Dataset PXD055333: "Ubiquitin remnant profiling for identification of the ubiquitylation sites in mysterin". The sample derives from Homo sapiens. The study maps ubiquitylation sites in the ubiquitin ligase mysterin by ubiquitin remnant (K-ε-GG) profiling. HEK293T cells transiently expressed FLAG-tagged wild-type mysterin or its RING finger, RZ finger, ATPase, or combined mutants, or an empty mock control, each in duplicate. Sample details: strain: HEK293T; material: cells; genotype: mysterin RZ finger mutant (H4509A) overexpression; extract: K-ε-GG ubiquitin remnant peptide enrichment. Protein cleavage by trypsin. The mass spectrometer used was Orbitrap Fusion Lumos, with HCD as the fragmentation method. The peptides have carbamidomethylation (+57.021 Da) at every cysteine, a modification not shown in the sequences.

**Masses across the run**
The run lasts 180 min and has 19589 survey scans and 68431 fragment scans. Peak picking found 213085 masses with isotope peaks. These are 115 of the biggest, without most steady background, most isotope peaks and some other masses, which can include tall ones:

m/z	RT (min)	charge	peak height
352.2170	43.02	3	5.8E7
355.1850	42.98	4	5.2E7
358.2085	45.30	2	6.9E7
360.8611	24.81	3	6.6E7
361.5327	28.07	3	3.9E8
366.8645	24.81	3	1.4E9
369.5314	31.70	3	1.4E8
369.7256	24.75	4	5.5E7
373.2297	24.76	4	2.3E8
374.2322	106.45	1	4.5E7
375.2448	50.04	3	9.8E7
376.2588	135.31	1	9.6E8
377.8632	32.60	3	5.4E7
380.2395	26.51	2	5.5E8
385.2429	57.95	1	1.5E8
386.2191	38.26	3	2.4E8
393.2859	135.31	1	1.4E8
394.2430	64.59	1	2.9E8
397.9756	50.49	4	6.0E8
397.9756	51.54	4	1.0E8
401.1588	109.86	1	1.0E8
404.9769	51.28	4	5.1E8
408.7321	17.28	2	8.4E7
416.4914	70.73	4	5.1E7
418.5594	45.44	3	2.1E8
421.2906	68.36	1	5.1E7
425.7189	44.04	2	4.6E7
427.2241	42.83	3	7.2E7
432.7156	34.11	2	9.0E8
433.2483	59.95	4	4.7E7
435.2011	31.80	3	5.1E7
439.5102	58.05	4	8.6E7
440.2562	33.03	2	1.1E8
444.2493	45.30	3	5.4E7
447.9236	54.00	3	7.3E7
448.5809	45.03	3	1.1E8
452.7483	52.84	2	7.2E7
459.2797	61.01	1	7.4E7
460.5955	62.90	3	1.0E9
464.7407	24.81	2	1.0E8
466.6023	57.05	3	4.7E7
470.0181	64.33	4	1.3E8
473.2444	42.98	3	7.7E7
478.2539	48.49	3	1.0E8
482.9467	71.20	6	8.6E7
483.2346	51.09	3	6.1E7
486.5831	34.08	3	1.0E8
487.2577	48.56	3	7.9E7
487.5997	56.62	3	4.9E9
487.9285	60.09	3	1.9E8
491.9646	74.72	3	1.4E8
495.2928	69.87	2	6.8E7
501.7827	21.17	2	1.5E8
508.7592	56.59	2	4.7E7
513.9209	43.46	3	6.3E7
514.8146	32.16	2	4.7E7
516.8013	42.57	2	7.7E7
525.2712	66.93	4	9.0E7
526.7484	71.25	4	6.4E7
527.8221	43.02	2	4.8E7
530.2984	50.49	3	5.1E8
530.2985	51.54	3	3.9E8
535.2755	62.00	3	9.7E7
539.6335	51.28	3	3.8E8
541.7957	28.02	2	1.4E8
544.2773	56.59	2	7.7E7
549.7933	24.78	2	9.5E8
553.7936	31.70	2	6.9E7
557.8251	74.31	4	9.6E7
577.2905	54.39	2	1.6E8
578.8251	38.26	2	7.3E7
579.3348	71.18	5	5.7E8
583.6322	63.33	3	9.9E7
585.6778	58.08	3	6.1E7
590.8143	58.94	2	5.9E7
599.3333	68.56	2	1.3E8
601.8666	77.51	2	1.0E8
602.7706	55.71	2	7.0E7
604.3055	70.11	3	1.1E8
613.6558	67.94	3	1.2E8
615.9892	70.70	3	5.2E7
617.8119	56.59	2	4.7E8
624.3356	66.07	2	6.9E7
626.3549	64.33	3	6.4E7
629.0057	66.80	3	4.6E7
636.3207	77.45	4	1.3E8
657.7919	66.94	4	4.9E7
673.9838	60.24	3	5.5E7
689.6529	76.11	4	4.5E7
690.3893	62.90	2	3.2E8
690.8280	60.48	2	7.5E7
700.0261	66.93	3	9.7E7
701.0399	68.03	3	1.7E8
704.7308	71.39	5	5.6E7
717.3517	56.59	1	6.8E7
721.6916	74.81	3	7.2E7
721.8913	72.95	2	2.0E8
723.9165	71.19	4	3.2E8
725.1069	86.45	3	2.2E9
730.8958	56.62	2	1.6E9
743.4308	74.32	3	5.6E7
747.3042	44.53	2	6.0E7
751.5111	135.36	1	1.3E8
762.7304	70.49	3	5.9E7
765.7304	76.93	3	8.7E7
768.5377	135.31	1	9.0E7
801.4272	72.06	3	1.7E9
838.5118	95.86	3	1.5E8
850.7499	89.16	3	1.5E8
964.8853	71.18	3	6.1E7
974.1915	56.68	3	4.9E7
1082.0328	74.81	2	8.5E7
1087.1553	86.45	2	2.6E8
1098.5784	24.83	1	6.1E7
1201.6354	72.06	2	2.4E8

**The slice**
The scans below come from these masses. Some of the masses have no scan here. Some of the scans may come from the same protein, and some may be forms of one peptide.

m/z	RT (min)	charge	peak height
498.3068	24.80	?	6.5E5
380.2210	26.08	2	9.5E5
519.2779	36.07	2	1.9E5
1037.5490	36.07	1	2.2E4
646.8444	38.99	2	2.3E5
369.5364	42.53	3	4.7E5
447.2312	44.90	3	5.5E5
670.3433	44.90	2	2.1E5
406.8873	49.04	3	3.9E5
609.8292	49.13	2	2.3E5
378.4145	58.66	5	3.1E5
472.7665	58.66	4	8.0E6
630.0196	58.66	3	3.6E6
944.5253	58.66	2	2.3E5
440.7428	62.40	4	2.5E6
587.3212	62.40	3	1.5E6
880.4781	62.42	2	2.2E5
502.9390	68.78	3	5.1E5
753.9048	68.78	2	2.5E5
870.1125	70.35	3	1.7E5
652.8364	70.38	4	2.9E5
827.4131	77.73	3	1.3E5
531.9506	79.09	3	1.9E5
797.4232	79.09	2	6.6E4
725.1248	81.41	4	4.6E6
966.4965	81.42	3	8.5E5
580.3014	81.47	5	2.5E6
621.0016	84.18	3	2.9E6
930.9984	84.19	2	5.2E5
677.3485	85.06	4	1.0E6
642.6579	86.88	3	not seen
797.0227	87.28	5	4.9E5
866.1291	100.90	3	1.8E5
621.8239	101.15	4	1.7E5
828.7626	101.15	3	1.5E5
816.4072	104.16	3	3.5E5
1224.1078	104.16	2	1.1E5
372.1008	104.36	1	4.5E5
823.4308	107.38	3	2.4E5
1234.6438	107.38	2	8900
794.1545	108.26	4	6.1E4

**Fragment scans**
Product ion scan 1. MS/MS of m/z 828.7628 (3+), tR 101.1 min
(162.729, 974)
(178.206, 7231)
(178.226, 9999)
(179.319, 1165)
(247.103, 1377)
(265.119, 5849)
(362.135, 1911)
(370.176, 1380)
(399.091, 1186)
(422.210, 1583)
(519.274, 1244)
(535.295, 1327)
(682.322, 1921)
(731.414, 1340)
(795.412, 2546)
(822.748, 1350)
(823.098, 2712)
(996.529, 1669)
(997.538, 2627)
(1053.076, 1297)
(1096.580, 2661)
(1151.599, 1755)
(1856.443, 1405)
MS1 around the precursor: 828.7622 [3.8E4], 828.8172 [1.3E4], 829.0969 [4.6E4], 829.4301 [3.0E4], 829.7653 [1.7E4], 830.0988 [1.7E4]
Best match: EYSLEEVKELLNK[GG]LM[Oxidation]LMSGK [0.85]
From: E3 ubiquitin-protein ligase RNF213 (RNF213, Q63HN8)
Peak annotations:
* 422.210 = y4+
* 535.295 = y5+
* 682.322 = y6+
* 795.412 = y7+
* 519.274 = y8++
* 1151.599 = y9+
* 996.529 = y16++
* 1053.076 = y17++
* 1096.580 = y18++
* 731.414 = y7-CH4SO+
* 362.135 = b3-H2O+
* 265.119 = a2+
* 822.748 = precursor-H2O+++
* 823.098 = precursor-NH3+++

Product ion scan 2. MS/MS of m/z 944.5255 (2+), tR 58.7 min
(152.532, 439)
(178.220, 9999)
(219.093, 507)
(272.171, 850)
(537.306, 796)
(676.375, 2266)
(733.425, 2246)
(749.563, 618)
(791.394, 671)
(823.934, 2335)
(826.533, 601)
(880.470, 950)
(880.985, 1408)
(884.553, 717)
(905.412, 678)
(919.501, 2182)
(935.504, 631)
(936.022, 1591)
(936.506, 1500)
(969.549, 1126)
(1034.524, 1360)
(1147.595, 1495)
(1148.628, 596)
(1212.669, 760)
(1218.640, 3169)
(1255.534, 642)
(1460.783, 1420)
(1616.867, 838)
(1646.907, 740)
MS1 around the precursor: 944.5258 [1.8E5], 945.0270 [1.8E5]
Best match: KLWK[GG]ALDKDQYLPR [0.99]
From: E3 ubiquitin-protein ligase RNF213 (RNF213, Q63HN8)
Peak annotations:
* 272.171 = y2+
* 676.375 = y5+
* 791.394 = y6+
* 919.501 = y7+
* 1034.524 = y8+
* 1147.595 = y9+
* 1218.640 = y10+
* 1460.783 = y11+
* 823.934 = y12++
* 880.470 = y13++
* 969.549 = b7+
* 1212.669 = b9+
* 1616.867 = b12+

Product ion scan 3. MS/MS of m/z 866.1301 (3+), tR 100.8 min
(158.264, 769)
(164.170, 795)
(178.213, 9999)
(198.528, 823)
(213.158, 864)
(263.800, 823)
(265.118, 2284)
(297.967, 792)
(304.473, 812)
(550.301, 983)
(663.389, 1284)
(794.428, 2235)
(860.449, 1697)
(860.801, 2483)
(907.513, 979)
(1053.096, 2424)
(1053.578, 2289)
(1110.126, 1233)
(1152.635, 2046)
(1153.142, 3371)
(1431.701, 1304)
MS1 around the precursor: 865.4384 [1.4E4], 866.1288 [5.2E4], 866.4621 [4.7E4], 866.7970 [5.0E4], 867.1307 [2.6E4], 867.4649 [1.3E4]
Against scan 1, this peptide measures about 112.10 Da heavier. Shifted by that mass, divided by the ion's charge: scan 1's y6+ to 794.428 (y7+ here), y7+ to 907.513 (y8+ here), y18++ to 1152.635 (y19++ here).
Best match: EYSLEEVKELLNK[GG]LMLMSGKK [0.50]; else EYSLEEVK[GG]ELLNKLMLMSGKK [0.40]
The doubt is over which residue is modified.
From: E3 ubiquitin-protein ligase RNF213 (RNF213, Q63HN8)
Peak annotations (first sequence):
* 550.301 = y5+
* 663.389 = y6+
* 794.428 = y7+
* 907.513 = y8+
* 1152.635 = y19++
* 265.118 = a2+
* 860.449 = precursor-NH3+++
* 1153.142 = y19++ iso1

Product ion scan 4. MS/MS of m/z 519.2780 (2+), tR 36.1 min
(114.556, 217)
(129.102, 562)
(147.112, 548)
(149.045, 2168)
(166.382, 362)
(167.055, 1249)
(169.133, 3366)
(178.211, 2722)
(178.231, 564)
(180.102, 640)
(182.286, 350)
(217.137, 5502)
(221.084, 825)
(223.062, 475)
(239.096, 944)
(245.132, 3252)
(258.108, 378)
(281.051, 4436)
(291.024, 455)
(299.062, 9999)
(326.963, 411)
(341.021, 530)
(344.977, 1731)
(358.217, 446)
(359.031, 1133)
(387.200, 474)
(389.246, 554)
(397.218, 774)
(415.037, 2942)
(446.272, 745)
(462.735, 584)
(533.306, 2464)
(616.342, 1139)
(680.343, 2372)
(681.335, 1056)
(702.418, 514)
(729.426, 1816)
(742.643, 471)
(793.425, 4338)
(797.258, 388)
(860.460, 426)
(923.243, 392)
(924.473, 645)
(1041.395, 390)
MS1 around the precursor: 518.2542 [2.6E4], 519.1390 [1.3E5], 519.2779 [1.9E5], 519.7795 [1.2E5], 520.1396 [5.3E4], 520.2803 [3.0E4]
Best match: LMLM[Oxidation]SGK[GG]K [0.99]
From: E3 ubiquitin-protein ligase RNF213 (RNF213, Q63HN8)
Peak annotations:
* 147.112 = y1+
* 389.246 = y2+
* 446.272 = y3+
* 533.306 = y4+
* 680.343 = y5+
* 793.425 = y6+
* 397.218 = y6++
* 924.473 = y7+
* 462.735 = y7++
* 245.132 = b2+
* 358.217 = b3+
* 129.102 = y1-H2O+
* 616.342 = y5-CH4SO+
* 729.426 = y6-CH4SO+
* 217.137 = a2+
* 387.200 = internal SGK[GG]

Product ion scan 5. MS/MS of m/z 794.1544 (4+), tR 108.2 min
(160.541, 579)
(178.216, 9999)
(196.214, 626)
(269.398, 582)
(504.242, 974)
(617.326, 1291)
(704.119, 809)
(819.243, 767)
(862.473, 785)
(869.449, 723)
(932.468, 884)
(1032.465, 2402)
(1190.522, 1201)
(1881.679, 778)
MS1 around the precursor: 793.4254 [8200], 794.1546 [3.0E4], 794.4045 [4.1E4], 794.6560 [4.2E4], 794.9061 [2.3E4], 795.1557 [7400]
Best match: EALGGINELK[GG]VFVDLASISAGENDIDVDR [0.60]
From: E3 ubiquitin-protein ligase RNF213 (RNF213, Q63HN8), if the peptide is right
Peak annotations:
* 504.242 = y4+
* 617.326 = y5+
* 1032.465 = y9+
* 1190.522 = y11+

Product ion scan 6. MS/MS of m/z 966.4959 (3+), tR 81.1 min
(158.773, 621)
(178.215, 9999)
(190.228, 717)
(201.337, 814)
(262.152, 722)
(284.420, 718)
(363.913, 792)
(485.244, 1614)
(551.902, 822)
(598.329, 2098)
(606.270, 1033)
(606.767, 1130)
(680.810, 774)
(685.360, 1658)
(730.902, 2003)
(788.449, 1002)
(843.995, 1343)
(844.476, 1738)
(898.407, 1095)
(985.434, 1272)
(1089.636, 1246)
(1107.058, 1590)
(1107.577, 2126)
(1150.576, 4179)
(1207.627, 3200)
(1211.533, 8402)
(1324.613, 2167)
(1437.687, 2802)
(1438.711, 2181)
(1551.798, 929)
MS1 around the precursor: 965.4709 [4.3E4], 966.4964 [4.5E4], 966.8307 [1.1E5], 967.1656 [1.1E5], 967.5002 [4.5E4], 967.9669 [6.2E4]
Best match: GGQK[GG]ISPDTVLHLILPESPGSHEESR [0.90]
From: E3 ubiquitin-protein ligase RNF213 (RNF213, Q63HN8)
Peak annotations:
* 262.152 = y2+
* 898.407 = y8+
* 985.434 = y9+
* 1211.533 = y11+
* 606.270 = y11++
* 1324.613 = y12+
* 1437.687 = y13+
* 1107.058 = y20++
* 1150.576 = y21++
* 485.244 = b4+
* 598.329 = b5+
* 685.360 = b6+
* 730.902 = b13++
* 843.995 = b15++
* 606.767 = y11++ iso1

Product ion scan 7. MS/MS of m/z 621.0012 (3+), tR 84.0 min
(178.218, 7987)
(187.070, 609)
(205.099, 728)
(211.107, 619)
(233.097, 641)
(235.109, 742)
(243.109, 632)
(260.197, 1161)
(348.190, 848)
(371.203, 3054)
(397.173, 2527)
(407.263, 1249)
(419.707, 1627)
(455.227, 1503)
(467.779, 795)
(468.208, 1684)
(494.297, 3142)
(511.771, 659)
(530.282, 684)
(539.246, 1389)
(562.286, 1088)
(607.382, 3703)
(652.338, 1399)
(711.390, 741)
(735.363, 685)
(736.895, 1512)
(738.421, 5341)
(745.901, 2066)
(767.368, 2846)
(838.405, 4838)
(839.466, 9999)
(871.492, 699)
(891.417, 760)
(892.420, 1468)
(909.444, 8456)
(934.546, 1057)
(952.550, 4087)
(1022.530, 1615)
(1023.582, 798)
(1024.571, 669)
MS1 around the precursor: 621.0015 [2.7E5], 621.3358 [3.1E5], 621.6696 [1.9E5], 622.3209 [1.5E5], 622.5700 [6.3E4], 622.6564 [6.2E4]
Best match: K[GG]QPPSDAALTMLSFIK [0.99]
From: E3 ubiquitin-protein ligase RNF213 (RNF213, Q63HN8)
Peak annotations:
* 260.197 = y2+
* 407.263 = y3+
* 494.297 = y4+
* 607.382 = y5+
* 738.421 = y6+
* 839.466 = y7+
* 952.550 = y8+
* 1023.582 = y9+
* 745.901 = y14++
* 371.203 = b2+
* 652.338 = b5+
* 767.368 = b6+
* 838.405 = b7+
* 419.707 = b7++
* 909.444 = b8+
* 455.227 = b8++
* 1022.530 = b9+
* 511.771 = b9++
* 562.286 = b10++
* 934.546 = y8-H2O+
* 467.779 = y8-H2O++
* 736.895 = y14-H2O++
* 892.420 = b8-NH3+
* 187.070 = internal DA
* 205.099 = internal TM-CO
* 233.097 = internal TM
* 235.109 = internal SF
* 348.190 = internal LSF
* 397.173 = internal PPSD
* 468.208 = internal PPSDA
* 539.246 = internal PPSDAA

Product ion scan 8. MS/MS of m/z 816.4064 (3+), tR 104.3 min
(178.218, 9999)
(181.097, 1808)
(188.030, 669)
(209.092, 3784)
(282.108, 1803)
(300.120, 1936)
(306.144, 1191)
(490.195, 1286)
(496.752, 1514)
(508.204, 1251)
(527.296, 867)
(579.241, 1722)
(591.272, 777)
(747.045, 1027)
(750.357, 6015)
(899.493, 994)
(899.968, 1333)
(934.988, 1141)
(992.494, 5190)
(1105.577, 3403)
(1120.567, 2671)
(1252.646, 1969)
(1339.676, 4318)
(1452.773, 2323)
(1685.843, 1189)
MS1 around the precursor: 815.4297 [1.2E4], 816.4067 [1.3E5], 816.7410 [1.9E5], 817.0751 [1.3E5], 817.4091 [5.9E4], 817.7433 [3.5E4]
Best match: [Gln->pyro-Glu]-QPPSDAALTMLSFIK[GG]SNCTLR [0.99]
From: E3 ubiquitin-protein ligase RNF213 (RNF213, Q63HN8)
Peak annotations:
* 750.357 = y6+
* 992.494 = y7+
* 496.752 = y7++
* 1105.577 = y8+
* 1252.646 = y9+
* 1339.676 = y10+
* 1452.773 = y11+
* 934.988 = y15++
* 747.045 = y19+++
* 209.092 = b2+
* 306.144 = b3+
* 508.204 = b5+
* 579.241 = b6+
* 490.195 = b5-H2O+
* 181.097 = a2+
* 282.108 = internal PSD-H2O
* 300.120 = internal PSD

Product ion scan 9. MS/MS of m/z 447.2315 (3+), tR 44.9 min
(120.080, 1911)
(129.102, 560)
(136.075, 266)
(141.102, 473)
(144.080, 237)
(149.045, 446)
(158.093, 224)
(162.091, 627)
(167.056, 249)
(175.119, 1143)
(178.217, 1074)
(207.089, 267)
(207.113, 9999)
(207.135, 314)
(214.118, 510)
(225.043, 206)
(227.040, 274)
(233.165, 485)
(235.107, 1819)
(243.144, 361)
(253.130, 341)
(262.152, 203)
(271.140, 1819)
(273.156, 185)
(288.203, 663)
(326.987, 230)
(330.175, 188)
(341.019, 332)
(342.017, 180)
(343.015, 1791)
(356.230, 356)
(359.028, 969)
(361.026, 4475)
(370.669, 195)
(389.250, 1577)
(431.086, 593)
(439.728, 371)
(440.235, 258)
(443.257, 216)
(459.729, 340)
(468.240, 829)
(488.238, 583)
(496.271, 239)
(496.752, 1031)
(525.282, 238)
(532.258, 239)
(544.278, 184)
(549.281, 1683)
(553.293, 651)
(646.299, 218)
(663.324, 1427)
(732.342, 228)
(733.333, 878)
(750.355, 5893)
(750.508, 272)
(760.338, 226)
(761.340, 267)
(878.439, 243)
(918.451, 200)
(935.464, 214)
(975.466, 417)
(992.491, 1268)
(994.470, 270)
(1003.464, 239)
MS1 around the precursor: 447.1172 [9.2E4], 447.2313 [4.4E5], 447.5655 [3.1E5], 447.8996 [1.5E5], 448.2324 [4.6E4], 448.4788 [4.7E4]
Relative to scan 8, this peptide measures about 1107.52 Da lighter. Shared peaks include scan 8's y6+, y7+ and y7++.
Best match: SFIK[GG]SNCTLR [0.99]
From: E3 ubiquitin-protein ligase RNF213 (RNF213, Q63HN8)
Peak annotations:
* 175.119 = y1+
* 288.203 = y2+
* 389.250 = y3+
* 549.281 = y4+
* 663.324 = y5+
* 750.355 = y6+
* 992.491 = y7+
* 496.752 = y7++
* 553.293 = y8++
* 235.107 = b2+
* 158.093 = y1-NH3+
* 532.258 = y4-NH3+
* 646.299 = y5-NH3+
* 732.342 = y6-H2O+
* 733.333 = y6-NH3+
* 975.466 = y7-NH3+
* 488.238 = y7-NH3++
* 207.113 = a2+
* 330.175 = internal K[GG]S
* 356.230 = internal IK[GG]
* 120.080 = immonium F

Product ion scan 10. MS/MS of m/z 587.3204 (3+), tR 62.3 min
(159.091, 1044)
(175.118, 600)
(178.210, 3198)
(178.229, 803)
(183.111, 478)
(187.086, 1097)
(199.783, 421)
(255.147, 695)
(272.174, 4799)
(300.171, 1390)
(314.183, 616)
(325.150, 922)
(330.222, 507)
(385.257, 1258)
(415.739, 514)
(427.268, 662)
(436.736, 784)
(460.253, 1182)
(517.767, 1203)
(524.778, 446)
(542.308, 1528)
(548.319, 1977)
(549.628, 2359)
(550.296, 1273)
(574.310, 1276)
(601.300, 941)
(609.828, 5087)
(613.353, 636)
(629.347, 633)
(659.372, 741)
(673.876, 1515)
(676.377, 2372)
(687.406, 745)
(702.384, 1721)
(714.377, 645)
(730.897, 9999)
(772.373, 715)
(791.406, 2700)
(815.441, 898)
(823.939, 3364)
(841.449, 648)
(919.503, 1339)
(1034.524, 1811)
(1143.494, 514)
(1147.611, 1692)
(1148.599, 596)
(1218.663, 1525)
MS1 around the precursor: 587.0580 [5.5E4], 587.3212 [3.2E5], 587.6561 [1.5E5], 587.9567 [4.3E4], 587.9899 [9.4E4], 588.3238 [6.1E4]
Against scan 2, this peptide measures about 128.10 Da lighter. Shared peaks include that scan's y2+, y5+, y6+, y7+, y8+, y9+ and y12++. Shifted by that mass: scan 2's b7+ to 841.449 (b6+ here).
Best match: LWK[GG]ALDKDQYLPR [0.99]
From: E3 ubiquitin-protein ligase RNF213 (RNF213, Q63HN8)
Peak annotations:
* 175.118 = y1+
* 272.174 = y2+
* 385.257 = y3+
* 548.319 = y4+
* 676.377 = y5+
* 791.406 = y6+
* 919.503 = y7+
* 460.253 = y7++
* 1034.524 = y8+
* 517.767 = y8++
* 1147.611 = y9+
* 574.310 = y9++
* 609.828 = y10++
* 730.897 = y11++
* 823.939 = y12++
* 549.628 = y12+++
* 300.171 = b2+
* 542.308 = b3+
* 613.353 = b4+
* 841.449 = b6+
* 255.147 = y2-NH3+
* 314.183 = internal K[GG]A
* 427.268 = internal K[GG]AL
* 159.091 = immonium W

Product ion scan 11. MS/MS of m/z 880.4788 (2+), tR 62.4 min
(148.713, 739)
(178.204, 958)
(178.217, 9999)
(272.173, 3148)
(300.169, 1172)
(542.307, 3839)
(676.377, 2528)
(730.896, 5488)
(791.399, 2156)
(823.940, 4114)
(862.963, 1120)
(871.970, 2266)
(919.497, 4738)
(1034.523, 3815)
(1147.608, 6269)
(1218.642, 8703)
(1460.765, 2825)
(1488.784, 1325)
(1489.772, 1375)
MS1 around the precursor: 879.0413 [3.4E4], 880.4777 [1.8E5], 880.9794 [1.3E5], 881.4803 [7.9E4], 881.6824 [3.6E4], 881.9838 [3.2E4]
The same neutral mass as scan 10, at another charge and at about the same time. Recurring here: that scan's y2+, y5+, y6+, y7+, y8+, y9+, y11++ and y12++.
Best match: LWK[GG]ALDKDQYLPR [0.99]
From: E3 ubiquitin-protein ligase RNF213 (RNF213, Q63HN8)
Peak annotations:
* 272.173 = y2+
* 676.377 = y5+
* 791.399 = y6+
* 919.497 = y7+
* 1034.523 = y8+
* 1147.608 = y9+
* 1218.642 = y10+
* 1460.765 = y11+
* 730.896 = y11++
* 823.940 = y12++
* 300.169 = b2+
* 542.307 = b3+
* 1488.784 = b11+
* 871.970 = precursor-NH3++

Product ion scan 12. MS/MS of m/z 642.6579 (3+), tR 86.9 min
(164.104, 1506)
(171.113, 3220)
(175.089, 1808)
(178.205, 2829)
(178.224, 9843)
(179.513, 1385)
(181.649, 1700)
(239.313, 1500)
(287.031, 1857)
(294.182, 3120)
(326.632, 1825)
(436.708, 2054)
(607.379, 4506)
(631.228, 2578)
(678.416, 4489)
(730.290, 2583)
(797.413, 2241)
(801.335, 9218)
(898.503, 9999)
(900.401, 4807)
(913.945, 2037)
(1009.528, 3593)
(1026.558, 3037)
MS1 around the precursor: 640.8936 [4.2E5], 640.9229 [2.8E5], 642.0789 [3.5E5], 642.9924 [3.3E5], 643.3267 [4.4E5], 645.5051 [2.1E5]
Best match: VACFHDAVQGYASLLFK [0.99]
From: E3 ubiquitin-protein ligase RNF213 (RNF213, Q63HN8)
Peak annotations:
* 294.182 = y2+
* 607.379 = y5+
* 678.416 = y6+
* 898.503 = y8+
* 1026.558 = y9+
* 913.945 = y16++
* 171.113 = b2+
* 730.290 = b6+
* 801.335 = b7+
* 900.401 = b8+
* 1009.528 = y9-NH3+

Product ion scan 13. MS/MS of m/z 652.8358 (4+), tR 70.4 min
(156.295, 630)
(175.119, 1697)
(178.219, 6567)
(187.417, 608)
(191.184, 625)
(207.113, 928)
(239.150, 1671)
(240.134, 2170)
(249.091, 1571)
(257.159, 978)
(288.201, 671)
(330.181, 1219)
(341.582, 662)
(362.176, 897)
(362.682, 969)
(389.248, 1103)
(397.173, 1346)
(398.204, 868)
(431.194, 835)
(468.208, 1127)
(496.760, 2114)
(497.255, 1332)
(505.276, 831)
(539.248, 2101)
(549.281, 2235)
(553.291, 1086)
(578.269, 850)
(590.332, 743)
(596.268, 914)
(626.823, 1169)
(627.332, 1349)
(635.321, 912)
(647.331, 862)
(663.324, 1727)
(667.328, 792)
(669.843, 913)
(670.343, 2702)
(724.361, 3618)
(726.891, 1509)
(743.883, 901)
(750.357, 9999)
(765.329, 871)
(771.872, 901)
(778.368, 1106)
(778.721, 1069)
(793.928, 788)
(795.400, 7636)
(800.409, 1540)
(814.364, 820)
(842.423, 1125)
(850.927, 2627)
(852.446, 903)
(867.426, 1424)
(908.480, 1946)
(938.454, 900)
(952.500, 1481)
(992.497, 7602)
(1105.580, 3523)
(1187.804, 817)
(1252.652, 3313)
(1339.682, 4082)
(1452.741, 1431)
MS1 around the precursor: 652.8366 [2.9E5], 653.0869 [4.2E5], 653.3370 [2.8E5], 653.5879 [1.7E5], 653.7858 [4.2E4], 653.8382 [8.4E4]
Relative to scan 9, the neutral mass is about 1268.64 Da heavier. The peaks in common include scan 9's y2+, y3+, y4+, y5+, y6+, y7+, y7++ and y8++.
Best match: KQPPSDAALTM[Oxidation]LSFIK[GG]SNCTLR [0.99]
From: E3 ubiquitin-protein ligase RNF213 (RNF213, Q63HN8)
Peak annotations:
* 175.119 = y1+
* 288.201 = y2+
* 389.248 = y3+
* 549.281 = y4+
* 663.324 = y5+
* 750.357 = y6+
* 992.497 = y7+
* 496.760 = y7++
* 1105.580 = y8+
* 553.291 = y8++
* 1252.652 = y9+
* 626.823 = y9++
* 1339.682 = y10+
* 670.343 = y10++
* 1452.741 = y11+
* 726.891 = y11++
* 800.409 = y12++
* 850.927 = y13++
* 257.159 = b2+
* 724.361 = b7+
* 362.682 = b7++
* 795.400 = b8+
* 398.204 = b8++
* 908.480 = b9+
* 505.276 = b10++
* 635.321 = b12++
* 842.423 = y13-NH3++
* 239.150 = b2-H2O+
* 240.134 = b2-NH3+
* 778.368 = b8-NH3+
* 669.843 = b13-H2O++
* 249.091 = internal TM[Oxidation]
* 362.176 = internal LTM[Oxidation]
* 397.173 = internal PPSD
* 468.208 = internal PPSDA
* 539.248 = internal PPSDAA
* 590.332 = internal SFIK[GG]

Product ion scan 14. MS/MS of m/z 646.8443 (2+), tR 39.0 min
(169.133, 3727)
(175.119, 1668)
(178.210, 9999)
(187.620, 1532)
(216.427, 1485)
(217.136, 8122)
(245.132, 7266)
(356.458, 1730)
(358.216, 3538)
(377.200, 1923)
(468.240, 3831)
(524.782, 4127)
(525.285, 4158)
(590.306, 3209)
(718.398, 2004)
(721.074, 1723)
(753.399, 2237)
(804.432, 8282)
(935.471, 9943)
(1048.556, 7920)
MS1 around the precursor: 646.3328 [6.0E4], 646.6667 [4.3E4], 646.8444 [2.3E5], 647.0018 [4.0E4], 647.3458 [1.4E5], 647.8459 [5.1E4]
Relative to scan 4, this peptide measures about 255.13 Da heavier. The peaks in common include that scan's b2+ and b3+. Moved by the same mass, divided by the ion's charge: that scan's y5+ to 935.471 (y7+ here), y6+ to 1048.556 (y8+ here), y6++ to 524.782 (y8++ here), y7++ to 590.306 (y9++ here).
Best match: LMLMSGKK[GG]DR [0.55]; else LMLMSGK[GG]KDR [0.45]
The doubt is over which residue is modified.
From: E3 ubiquitin-protein ligase RNF213 (RNF213, Q63HN8)
Peak annotations (first sequence):
* 175.119 = y1+
* 804.432 = y6+
* 935.471 = y7+
* 468.240 = y7++
* 1048.556 = y8+
* 524.782 = y8++
* 590.306 = y9++
* 245.132 = b2+
* 358.216 = b3+
* 217.136 = a2+
* 525.285 = y8++ iso1

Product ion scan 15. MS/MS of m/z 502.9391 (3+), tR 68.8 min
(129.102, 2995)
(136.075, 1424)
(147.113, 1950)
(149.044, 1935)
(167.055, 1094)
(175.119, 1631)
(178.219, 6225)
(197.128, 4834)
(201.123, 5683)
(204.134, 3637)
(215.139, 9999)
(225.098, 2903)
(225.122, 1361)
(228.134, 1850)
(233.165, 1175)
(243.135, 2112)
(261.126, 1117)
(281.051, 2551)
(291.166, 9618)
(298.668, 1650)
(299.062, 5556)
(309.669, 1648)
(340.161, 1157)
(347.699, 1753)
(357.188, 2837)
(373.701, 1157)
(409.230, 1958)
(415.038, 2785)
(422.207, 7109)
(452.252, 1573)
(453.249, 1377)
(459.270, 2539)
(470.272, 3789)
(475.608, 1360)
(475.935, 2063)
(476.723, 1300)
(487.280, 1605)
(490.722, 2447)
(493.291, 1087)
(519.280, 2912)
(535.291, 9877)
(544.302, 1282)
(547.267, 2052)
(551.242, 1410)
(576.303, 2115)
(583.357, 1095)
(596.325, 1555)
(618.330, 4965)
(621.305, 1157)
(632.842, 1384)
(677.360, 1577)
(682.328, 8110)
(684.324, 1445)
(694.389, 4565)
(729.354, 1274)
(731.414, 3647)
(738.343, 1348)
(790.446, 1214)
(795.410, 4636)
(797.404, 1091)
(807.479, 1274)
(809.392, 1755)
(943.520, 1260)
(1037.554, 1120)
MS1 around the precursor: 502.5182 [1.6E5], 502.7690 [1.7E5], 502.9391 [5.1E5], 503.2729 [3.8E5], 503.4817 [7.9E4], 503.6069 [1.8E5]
Against scan 1, this peptide measures about 977.47 Da lighter. Recurring here: that scan's y4+, y5+, y6+, y7+ and y8++.
Best match: ELLNK[GG]LM[Oxidation]LMSGK [0.99]
From: E3 ubiquitin-protein ligase RNF213 (RNF213, Q63HN8)
Peak annotations:
* 147.113 = y1+
* 204.134 = y2+
* 291.166 = y3+
* 422.207 = y4+
* 535.291 = y5+
* 682.328 = y6+
* 795.410 = y7+
* 1037.554 = y8+
* 519.280 = y8++
* 576.303 = y9++
* 632.842 = y10++
* 243.135 = b2+
* 129.102 = y1-H2O+
* 618.330 = y6-CH4SO+
* 731.414 = y7-CH4SO+
* 487.280 = y8-CH4SO++
* 544.302 = y9-CH4SO++
* 225.122 = b2-H2O+
* 452.252 = b4-H2O+
* 694.389 = b5-H2O+
* 347.699 = b5-H2O++
* 807.479 = b6-H2O+
* 215.139 = a2+
* 228.134 = internal LN
* 261.126 = internal LM[Oxidation]
* 357.188 = internal NK[GG]
* 470.272 = internal LNK[GG]
* 583.357 = internal LLNK[GG]

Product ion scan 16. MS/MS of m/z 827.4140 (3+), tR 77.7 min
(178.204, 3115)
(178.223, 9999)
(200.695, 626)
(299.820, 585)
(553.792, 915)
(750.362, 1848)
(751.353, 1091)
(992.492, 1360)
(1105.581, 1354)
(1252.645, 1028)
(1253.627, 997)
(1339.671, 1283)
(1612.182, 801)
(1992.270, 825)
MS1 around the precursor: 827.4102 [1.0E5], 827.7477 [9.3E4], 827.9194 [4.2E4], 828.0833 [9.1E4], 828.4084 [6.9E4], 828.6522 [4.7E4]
Relative to scan 13, this peptide measures about 128.09 Da lighter. Shared peaks include scan 13's y6+, y7+, y8+, y9+ and y10+.
Best match: QPPSDAALTM[Oxidation]LSFIK[GG]SNCTLR [0.90]
From: E3 ubiquitin-protein ligase RNF213 (RNF213, Q63HN8)
Peak annotations:
* 750.362 = y6+
* 992.492 = y7+
* 1105.581 = y8+
* 1252.645 = y9+
* 1339.671 = y10+

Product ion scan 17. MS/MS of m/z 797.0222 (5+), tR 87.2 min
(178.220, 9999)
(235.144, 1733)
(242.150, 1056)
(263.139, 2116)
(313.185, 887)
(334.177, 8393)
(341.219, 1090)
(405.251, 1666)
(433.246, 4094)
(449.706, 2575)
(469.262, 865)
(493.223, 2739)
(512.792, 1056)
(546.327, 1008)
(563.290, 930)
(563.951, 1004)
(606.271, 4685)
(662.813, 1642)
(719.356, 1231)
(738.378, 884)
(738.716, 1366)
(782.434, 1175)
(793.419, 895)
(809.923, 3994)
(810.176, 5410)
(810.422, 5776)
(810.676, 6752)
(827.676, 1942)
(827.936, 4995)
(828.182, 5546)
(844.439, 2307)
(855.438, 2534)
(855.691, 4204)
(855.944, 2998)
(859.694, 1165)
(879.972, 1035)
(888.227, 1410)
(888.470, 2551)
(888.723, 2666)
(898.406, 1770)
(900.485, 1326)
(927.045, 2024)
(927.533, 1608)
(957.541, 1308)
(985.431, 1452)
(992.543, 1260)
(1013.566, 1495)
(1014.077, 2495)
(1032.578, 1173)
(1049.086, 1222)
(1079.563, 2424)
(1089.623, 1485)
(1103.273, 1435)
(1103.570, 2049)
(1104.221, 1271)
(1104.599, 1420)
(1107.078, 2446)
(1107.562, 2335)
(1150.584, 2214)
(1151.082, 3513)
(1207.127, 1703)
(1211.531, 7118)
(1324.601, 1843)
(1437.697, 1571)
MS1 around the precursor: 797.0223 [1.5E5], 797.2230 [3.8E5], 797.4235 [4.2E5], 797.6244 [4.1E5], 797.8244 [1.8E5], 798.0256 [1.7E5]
Best match: GIYVIQAPK[GG]GGQK[GG]ISPDTVLHLILPESPGSHEESR [0.35]
From: E3 ubiquitin-protein ligase RNF213 (RNF213, Q63HN8), if the peptide is right
Peak annotations:
* 898.406 = y8+
* 449.706 = y8++
* 985.431 = y9+
* 493.223 = y9++
* 1211.531 = y11+
* 606.271 = y11++
* 1324.601 = y12+
* 662.813 = y12++
* 1437.697 = y13+
* 719.356 = y13++
* 563.290 = y15+++
* 1107.078 = y20++
* 738.378 = y20+++
* 1150.584 = y21++
* 1207.127 = y22++
* 1079.563 = y28+++
* 334.177 = b3+
* 433.246 = b4+
* 546.327 = b5+
* 405.251 = a4+
* 793.419 = precursor-H2O^5
* 341.219 = internal VIQ
* 738.716 = y20+++ iso1
* 1151.082 = y21++ iso1

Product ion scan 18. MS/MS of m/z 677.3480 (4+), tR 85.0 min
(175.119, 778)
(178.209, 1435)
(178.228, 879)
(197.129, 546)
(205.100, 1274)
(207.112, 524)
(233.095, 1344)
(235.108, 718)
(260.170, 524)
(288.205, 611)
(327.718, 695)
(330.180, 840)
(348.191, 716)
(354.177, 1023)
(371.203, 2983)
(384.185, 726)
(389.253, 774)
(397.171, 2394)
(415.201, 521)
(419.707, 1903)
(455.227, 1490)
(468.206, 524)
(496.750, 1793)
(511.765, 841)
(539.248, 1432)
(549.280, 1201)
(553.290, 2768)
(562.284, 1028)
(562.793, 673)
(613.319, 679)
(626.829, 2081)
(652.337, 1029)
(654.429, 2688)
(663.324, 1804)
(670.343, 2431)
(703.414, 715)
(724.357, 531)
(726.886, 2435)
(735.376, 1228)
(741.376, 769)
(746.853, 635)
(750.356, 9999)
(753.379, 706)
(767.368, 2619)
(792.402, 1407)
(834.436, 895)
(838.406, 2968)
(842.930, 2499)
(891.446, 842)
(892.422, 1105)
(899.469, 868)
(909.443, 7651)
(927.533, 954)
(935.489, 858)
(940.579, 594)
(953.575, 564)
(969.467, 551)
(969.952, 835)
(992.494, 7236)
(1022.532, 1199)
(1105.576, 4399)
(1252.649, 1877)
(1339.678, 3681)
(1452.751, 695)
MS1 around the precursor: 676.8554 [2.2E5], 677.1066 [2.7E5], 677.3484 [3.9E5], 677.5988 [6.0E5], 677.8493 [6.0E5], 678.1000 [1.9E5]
Relative to scan 13, the neutral mass is about 98.05 Da heavier. Shared peaks include that scan's y8+, y8++, y9+, y9++, y10+, y10++, y11+ and y11++.
Best match: K[GG]QPPSDAALTMLSFIK[GG]SNCTLR [0.85]
From: E3 ubiquitin-protein ligase RNF213 (RNF213, Q63HN8)
Peak annotations:
* 175.119 = y1+
* 288.205 = y2+
* 389.253 = y3+
* 549.280 = y4+
* 663.324 = y5+
* 750.356 = y6+
* 992.494 = y7+
* 496.750 = y7++
* 1105.576 = y8+
* 553.290 = y8++
* 1252.649 = y9+
* 626.829 = y9++
* 1339.678 = y10+
* 670.343 = y10++
* 1452.751 = y11+
* 726.886 = y11++
* 792.402 = y12++
* 842.930 = y13++
* 899.469 = y14++
* 371.203 = b2+
* 652.337 = b5+
* 767.368 = b6+
* 384.185 = b6++
* 838.406 = b7+
* 419.707 = b7++
* 909.443 = b8+
* 455.227 = b8++
* 1022.532 = b9+
* 511.765 = b9++
* 562.284 = b10++
* 354.177 = b2-NH3+
* 892.422 = b8-NH3+
* 205.100 = internal TM-CO
* 207.112 = internal SF-CO
* 233.095 = internal TM
* 235.108 = internal SF
* 330.180 = internal K[GG]S
* 348.191 = internal LSF
* 397.171 = internal PPSD
* 468.206 = internal PPSDA
* 539.248 = internal PPSDAA

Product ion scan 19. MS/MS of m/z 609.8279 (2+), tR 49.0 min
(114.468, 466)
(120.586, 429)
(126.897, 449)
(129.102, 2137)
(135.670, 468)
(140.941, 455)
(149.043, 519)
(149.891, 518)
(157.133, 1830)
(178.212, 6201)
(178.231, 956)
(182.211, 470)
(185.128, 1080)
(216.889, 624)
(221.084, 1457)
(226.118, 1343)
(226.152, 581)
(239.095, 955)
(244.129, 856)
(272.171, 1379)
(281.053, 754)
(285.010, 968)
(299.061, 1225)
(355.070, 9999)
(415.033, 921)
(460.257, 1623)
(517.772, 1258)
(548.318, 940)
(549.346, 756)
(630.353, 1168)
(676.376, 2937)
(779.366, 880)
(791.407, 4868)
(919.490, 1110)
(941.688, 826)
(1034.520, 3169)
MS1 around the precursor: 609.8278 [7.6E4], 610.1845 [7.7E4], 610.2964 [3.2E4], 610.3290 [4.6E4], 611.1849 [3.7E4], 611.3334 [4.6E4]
Relative to scan 10, this peptide measures about 541.30 Da lighter. Recurring here: that scan's y2+, y4+, y5+, y6+, y7+, y7++, y8+ and y8++.
Best match: ALDKDQYLPR [0.99]
From: E3 ubiquitin-protein ligase RNF213 (RNF213, Q63HN8)
Peak annotations:
* 272.171 = y2+
* 548.318 = y4+
* 676.376 = y5+
* 791.407 = y6+
* 919.490 = y7+
* 460.257 = y7++
* 1034.520 = y8+
* 517.772 = y8++
* 185.128 = b2+
* 157.133 = a2+

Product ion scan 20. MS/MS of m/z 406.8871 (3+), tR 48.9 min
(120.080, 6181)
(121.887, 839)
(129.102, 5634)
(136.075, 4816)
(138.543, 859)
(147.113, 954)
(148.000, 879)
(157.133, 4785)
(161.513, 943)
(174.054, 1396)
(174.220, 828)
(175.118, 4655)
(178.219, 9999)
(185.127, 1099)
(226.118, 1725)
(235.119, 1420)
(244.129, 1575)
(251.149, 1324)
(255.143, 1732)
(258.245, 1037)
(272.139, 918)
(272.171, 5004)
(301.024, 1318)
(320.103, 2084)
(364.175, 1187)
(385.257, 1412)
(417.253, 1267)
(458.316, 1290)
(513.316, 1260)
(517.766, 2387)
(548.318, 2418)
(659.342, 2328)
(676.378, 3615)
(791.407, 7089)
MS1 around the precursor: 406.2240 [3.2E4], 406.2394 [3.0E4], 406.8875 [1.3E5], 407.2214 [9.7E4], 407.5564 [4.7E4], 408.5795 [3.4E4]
The same neutral mass as scan 19, in a different charge state and at about the same time. Shared peaks include that scan's b2+, y2+, y4+, y5+, y6+ and y8++.
Best match: ALDKDQYLPR [0.99]
From: E3 ubiquitin-protein ligase RNF213 (RNF213, Q63HN8)
Peak annotations:
* 175.118 = y1+
* 272.171 = y2+
* 385.257 = y3+
* 548.318 = y4+
* 676.378 = y5+
* 791.407 = y6+
* 517.766 = y8++
* 185.127 = b2+
* 272.139 = b5++
* 255.143 = y2-NH3+
* 659.342 = y5-NH3+
* 157.133 = a2+
* 244.129 = internal DK
* 136.075 = immonium Y

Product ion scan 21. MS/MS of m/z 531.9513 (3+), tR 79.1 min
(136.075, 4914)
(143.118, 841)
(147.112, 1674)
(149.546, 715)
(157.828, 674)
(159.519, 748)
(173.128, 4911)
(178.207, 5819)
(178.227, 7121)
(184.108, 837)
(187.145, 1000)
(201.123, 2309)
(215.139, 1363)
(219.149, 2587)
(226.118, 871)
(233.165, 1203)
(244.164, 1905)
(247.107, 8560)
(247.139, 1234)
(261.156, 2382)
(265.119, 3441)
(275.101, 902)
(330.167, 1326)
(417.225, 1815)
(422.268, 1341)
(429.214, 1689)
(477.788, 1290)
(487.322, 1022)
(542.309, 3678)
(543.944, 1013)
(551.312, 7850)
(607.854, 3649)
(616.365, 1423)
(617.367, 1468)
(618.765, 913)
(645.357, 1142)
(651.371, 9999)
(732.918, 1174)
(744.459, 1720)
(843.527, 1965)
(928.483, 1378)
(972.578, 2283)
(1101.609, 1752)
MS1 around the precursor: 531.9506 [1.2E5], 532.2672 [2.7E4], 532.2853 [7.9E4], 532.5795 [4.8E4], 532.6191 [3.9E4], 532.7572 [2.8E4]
Relative to scan 1, this peptide measures about 890.43 Da lighter. Moved by the same mass, divided by the ion's charge: scan 1's y9+ to 261.156 (y2+ here), y16++ to 551.312 (y9++ here), y17++ to 607.854 (y10++ here), y18++ to 651.371 (y11++ here).
Best match: EYSLEEVKELLNK [0.99]
From: E3 ubiquitin-protein ligase RNF213 (RNF213, Q63HN8)
Peak annotations:
* 147.112 = y1+
* 261.156 = y2+
* 487.322 = y4+
* 244.164 = y4++
* 616.365 = y5+
* 744.459 = y6+
* 843.527 = y7+
* 422.268 = y7++
* 972.578 = y8+
* 1101.609 = y9+
* 551.312 = y9++
* 607.854 = y10++
* 651.371 = y11++
* 477.788 = y8-H2O++
* 542.309 = y9-H2O++
* 275.101 = b2-H2O+
* 265.119 = a2+
* 173.128 = internal SL-CO
* 201.123 = internal SL
* 330.167 = internal SLE
* 136.075 = immonium Y

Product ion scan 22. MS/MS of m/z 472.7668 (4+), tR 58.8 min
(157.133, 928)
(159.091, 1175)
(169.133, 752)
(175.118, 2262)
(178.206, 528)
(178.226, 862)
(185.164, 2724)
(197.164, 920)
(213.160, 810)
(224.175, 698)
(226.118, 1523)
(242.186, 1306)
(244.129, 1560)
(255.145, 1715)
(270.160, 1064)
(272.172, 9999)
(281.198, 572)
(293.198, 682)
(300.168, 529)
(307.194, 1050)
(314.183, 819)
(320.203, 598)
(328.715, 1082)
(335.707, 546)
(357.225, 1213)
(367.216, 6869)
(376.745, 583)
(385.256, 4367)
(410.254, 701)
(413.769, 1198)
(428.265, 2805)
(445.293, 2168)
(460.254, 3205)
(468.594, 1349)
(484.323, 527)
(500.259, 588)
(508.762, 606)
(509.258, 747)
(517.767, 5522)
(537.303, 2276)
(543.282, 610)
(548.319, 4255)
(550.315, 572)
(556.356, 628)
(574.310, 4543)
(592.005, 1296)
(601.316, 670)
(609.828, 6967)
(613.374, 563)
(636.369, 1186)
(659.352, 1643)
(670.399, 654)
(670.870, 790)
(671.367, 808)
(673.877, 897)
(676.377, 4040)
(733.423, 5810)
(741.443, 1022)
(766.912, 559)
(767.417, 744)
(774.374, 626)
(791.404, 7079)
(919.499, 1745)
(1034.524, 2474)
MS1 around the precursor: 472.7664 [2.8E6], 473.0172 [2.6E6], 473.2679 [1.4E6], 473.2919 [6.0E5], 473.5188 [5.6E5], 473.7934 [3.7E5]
Same neutral mass as scan 2, in a different charge state and at about the same time. Shared peaks include that scan's y2+, y5+, y6+, y7+ and y8+.
Best match: KLWK[GG]ALDKDQYLPR [0.95]
From: E3 ubiquitin-protein ligase RNF213 (RNF213, Q63HN8)
Peak annotations:
* 175.118 = y1+
* 272.172 = y2+
* 385.256 = y3+
* 548.319 = y4+
* 676.377 = y5+
* 791.404 = y6+
* 919.499 = y7+
* 460.254 = y7++
* 1034.524 = y8+
* 517.767 = y8++
* 574.310 = y9++
* 609.828 = y10++
* 242.186 = b2+
* 428.265 = b3+
* 670.399 = b4+
* 335.707 = b4++
* 741.443 = b5+
* 670.870 = b10++
* 255.145 = y2-NH3+
* 659.352 = y5-NH3+
* 774.374 = y6-NH3+
* 508.762 = y8-H2O++
* 509.258 = y8-NH3++
* 601.316 = y10-NH3++
* 224.175 = b2-H2O+
* 410.254 = b3-H2O+
* 244.129 = internal DK
* 300.168 = internal LW
* 314.183 = internal K[GG]A
* 500.259 = internal WK[GG]A
* 159.091 = immonium W
* 671.367 = b10++ iso1

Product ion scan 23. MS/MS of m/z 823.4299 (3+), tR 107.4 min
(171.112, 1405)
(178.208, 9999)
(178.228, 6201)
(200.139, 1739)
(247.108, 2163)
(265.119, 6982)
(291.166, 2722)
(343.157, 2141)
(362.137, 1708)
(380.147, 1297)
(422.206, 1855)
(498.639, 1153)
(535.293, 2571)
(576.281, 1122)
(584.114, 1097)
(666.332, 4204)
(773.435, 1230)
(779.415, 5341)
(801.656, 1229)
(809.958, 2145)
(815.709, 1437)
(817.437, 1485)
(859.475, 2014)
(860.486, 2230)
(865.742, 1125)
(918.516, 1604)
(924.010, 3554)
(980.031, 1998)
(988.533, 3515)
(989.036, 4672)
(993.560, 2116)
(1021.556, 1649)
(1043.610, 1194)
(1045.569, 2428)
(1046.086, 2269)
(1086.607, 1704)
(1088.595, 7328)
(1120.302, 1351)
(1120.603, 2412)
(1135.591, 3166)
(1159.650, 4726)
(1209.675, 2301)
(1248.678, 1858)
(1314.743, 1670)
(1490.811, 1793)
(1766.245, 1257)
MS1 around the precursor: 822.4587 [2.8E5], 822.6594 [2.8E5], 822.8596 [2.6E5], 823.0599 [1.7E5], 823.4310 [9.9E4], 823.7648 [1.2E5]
Compared with scan 1, the neutral mass is about 16.00 Da lighter. The peaks in common include that scan's y4+ and y5+. Moved by the same mass, divided by the ion's charge: that scan's y6+ to 666.332, y7+ to 779.415, y9+ to 1135.591, y16++ to 988.533, y18++ to 1088.595.
Best match: EYSLEEVKELLNK[GG]LMLMSGK [0.99]
From: E3 ubiquitin-protein ligase RNF213 (RNF213, Q63HN8)
Peak annotations:
* 291.166 = y3+
* 422.206 = y4+
* 535.293 = y5+
* 666.332 = y6+
* 779.415 = y7+
* 1021.556 = y8+
* 1135.591 = y9+
* 1248.678 = y10+
* 1490.811 = y12+
* 809.958 = y13++
* 924.010 = y15++
* 988.533 = y16++
* 1088.595 = y18++
* 380.147 = b3+
* 980.031 = y16-NH3++
* 362.137 = b3-H2O+
* 265.119 = a2+
* 817.437 = precursor-H2O+++
* 989.036 = y16++ iso1

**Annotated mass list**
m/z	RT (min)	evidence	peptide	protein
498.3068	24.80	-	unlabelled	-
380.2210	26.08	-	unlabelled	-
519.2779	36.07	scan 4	LMLM[Oxidation]SGK[GG]K	RNF213
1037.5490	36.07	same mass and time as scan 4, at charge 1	LMLM[Oxidation]SGK[GG]K	RNF213
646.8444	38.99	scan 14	LMLMSGKK[GG]DR (site uncertain)	RNF213
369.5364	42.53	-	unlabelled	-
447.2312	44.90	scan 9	SFIK[GG]SNCTLR	RNF213
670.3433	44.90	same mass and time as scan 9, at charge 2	SFIK[GG]SNCTLR	RNF213
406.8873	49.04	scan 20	ALDKDQYLPR	RNF213
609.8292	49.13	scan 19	ALDKDQYLPR	RNF213
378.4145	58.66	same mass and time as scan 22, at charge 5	KLWK[GG]ALDKDQYLPR	RNF213
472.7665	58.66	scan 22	KLWK[GG]ALDKDQYLPR	RNF213
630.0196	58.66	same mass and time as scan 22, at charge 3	KLWK[GG]ALDKDQYLPR	RNF213
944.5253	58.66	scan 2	KLWK[GG]ALDKDQYLPR	RNF213
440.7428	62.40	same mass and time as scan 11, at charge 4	LWK[GG]ALDKDQYLPR	RNF213
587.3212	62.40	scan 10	LWK[GG]ALDKDQYLPR	RNF213
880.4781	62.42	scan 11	LWK[GG]ALDKDQYLPR	RNF213
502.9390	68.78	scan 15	ELLNK[GG]LM[Oxidation]LMSGK	RNF213
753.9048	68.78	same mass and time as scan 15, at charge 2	ELLNK[GG]LM[Oxidation]LMSGK	RNF213
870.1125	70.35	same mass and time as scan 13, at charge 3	KQPPSDAALTM[Oxidation]LSFIK[GG]SNCTLR	RNF213
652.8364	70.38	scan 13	KQPPSDAALTM[Oxidation]LSFIK[GG]SNCTLR	RNF213
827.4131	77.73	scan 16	QPPSDAALTM[Oxidation]LSFIK[GG]SNCTLR	RNF213
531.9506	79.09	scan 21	EYSLEEVKELLNK	RNF213
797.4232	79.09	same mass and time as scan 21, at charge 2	EYSLEEVKELLNK	RNF213
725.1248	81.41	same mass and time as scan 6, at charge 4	GGQK[GG]ISPDTVLHLILPESPGSHEESR	RNF213
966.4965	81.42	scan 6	GGQK[GG]ISPDTVLHLILPESPGSHEESR	RNF213
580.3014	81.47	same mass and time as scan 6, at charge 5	GGQK[GG]ISPDTVLHLILPESPGSHEESR	RNF213
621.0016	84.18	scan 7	K[GG]QPPSDAALTMLSFIK	RNF213
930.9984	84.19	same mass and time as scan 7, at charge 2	K[GG]QPPSDAALTMLSFIK	RNF213
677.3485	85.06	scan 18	K[GG]QPPSDAALTMLSFIK[GG]SNCTLR	RNF213
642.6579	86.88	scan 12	VACFHDAVQGYASLLFK	RNF213
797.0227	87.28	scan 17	GIYVIQAPK[GG]GGQK[GG]ISPDTVLHLILPESPGSHEESR (only a guess)	RNF213, if the peptide is right
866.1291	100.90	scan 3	EYSLEEVKELLNK[GG]LMLMSGKK (site uncertain)	RNF213
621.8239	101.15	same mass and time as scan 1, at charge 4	EYSLEEVKELLNK[GG]LM[Oxidation]LMSGK	RNF213
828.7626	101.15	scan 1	EYSLEEVKELLNK[GG]LM[Oxidation]LMSGK	RNF213
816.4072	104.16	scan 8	[Gln->pyro-Glu]-QPPSDAALTMLSFIK[GG]SNCTLR	RNF213
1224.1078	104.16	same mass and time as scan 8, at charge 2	[Gln->pyro-Glu]-QPPSDAALTMLSFIK[GG]SNCTLR	RNF213
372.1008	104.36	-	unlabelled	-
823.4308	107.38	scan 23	EYSLEEVKELLNK[GG]LMLMSGK	RNF213
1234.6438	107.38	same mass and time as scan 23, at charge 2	EYSLEEVKELLNK[GG]LMLMSGK	RNF213
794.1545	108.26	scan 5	EALGGINELK[GG]VFVDLASISAGENDIDVDR (uncertain)	RNF213, if the peptide is right

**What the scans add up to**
- Scans 1, 2, 3, 4, 6, 7, 8, 9, 10, 11, 12, 13, 14, 15, 16, 18, 19, 20, 21, 22 and 23: 15 peptides of E3 ubiquitin-protein ligase RNF213 (RNF213, Q63HN8). These scans cover residues 1462-1478, 1494-1507, 1553-1601 and 1718-1739 of its 5207 residues. Scans 5 and 17 may belong here too.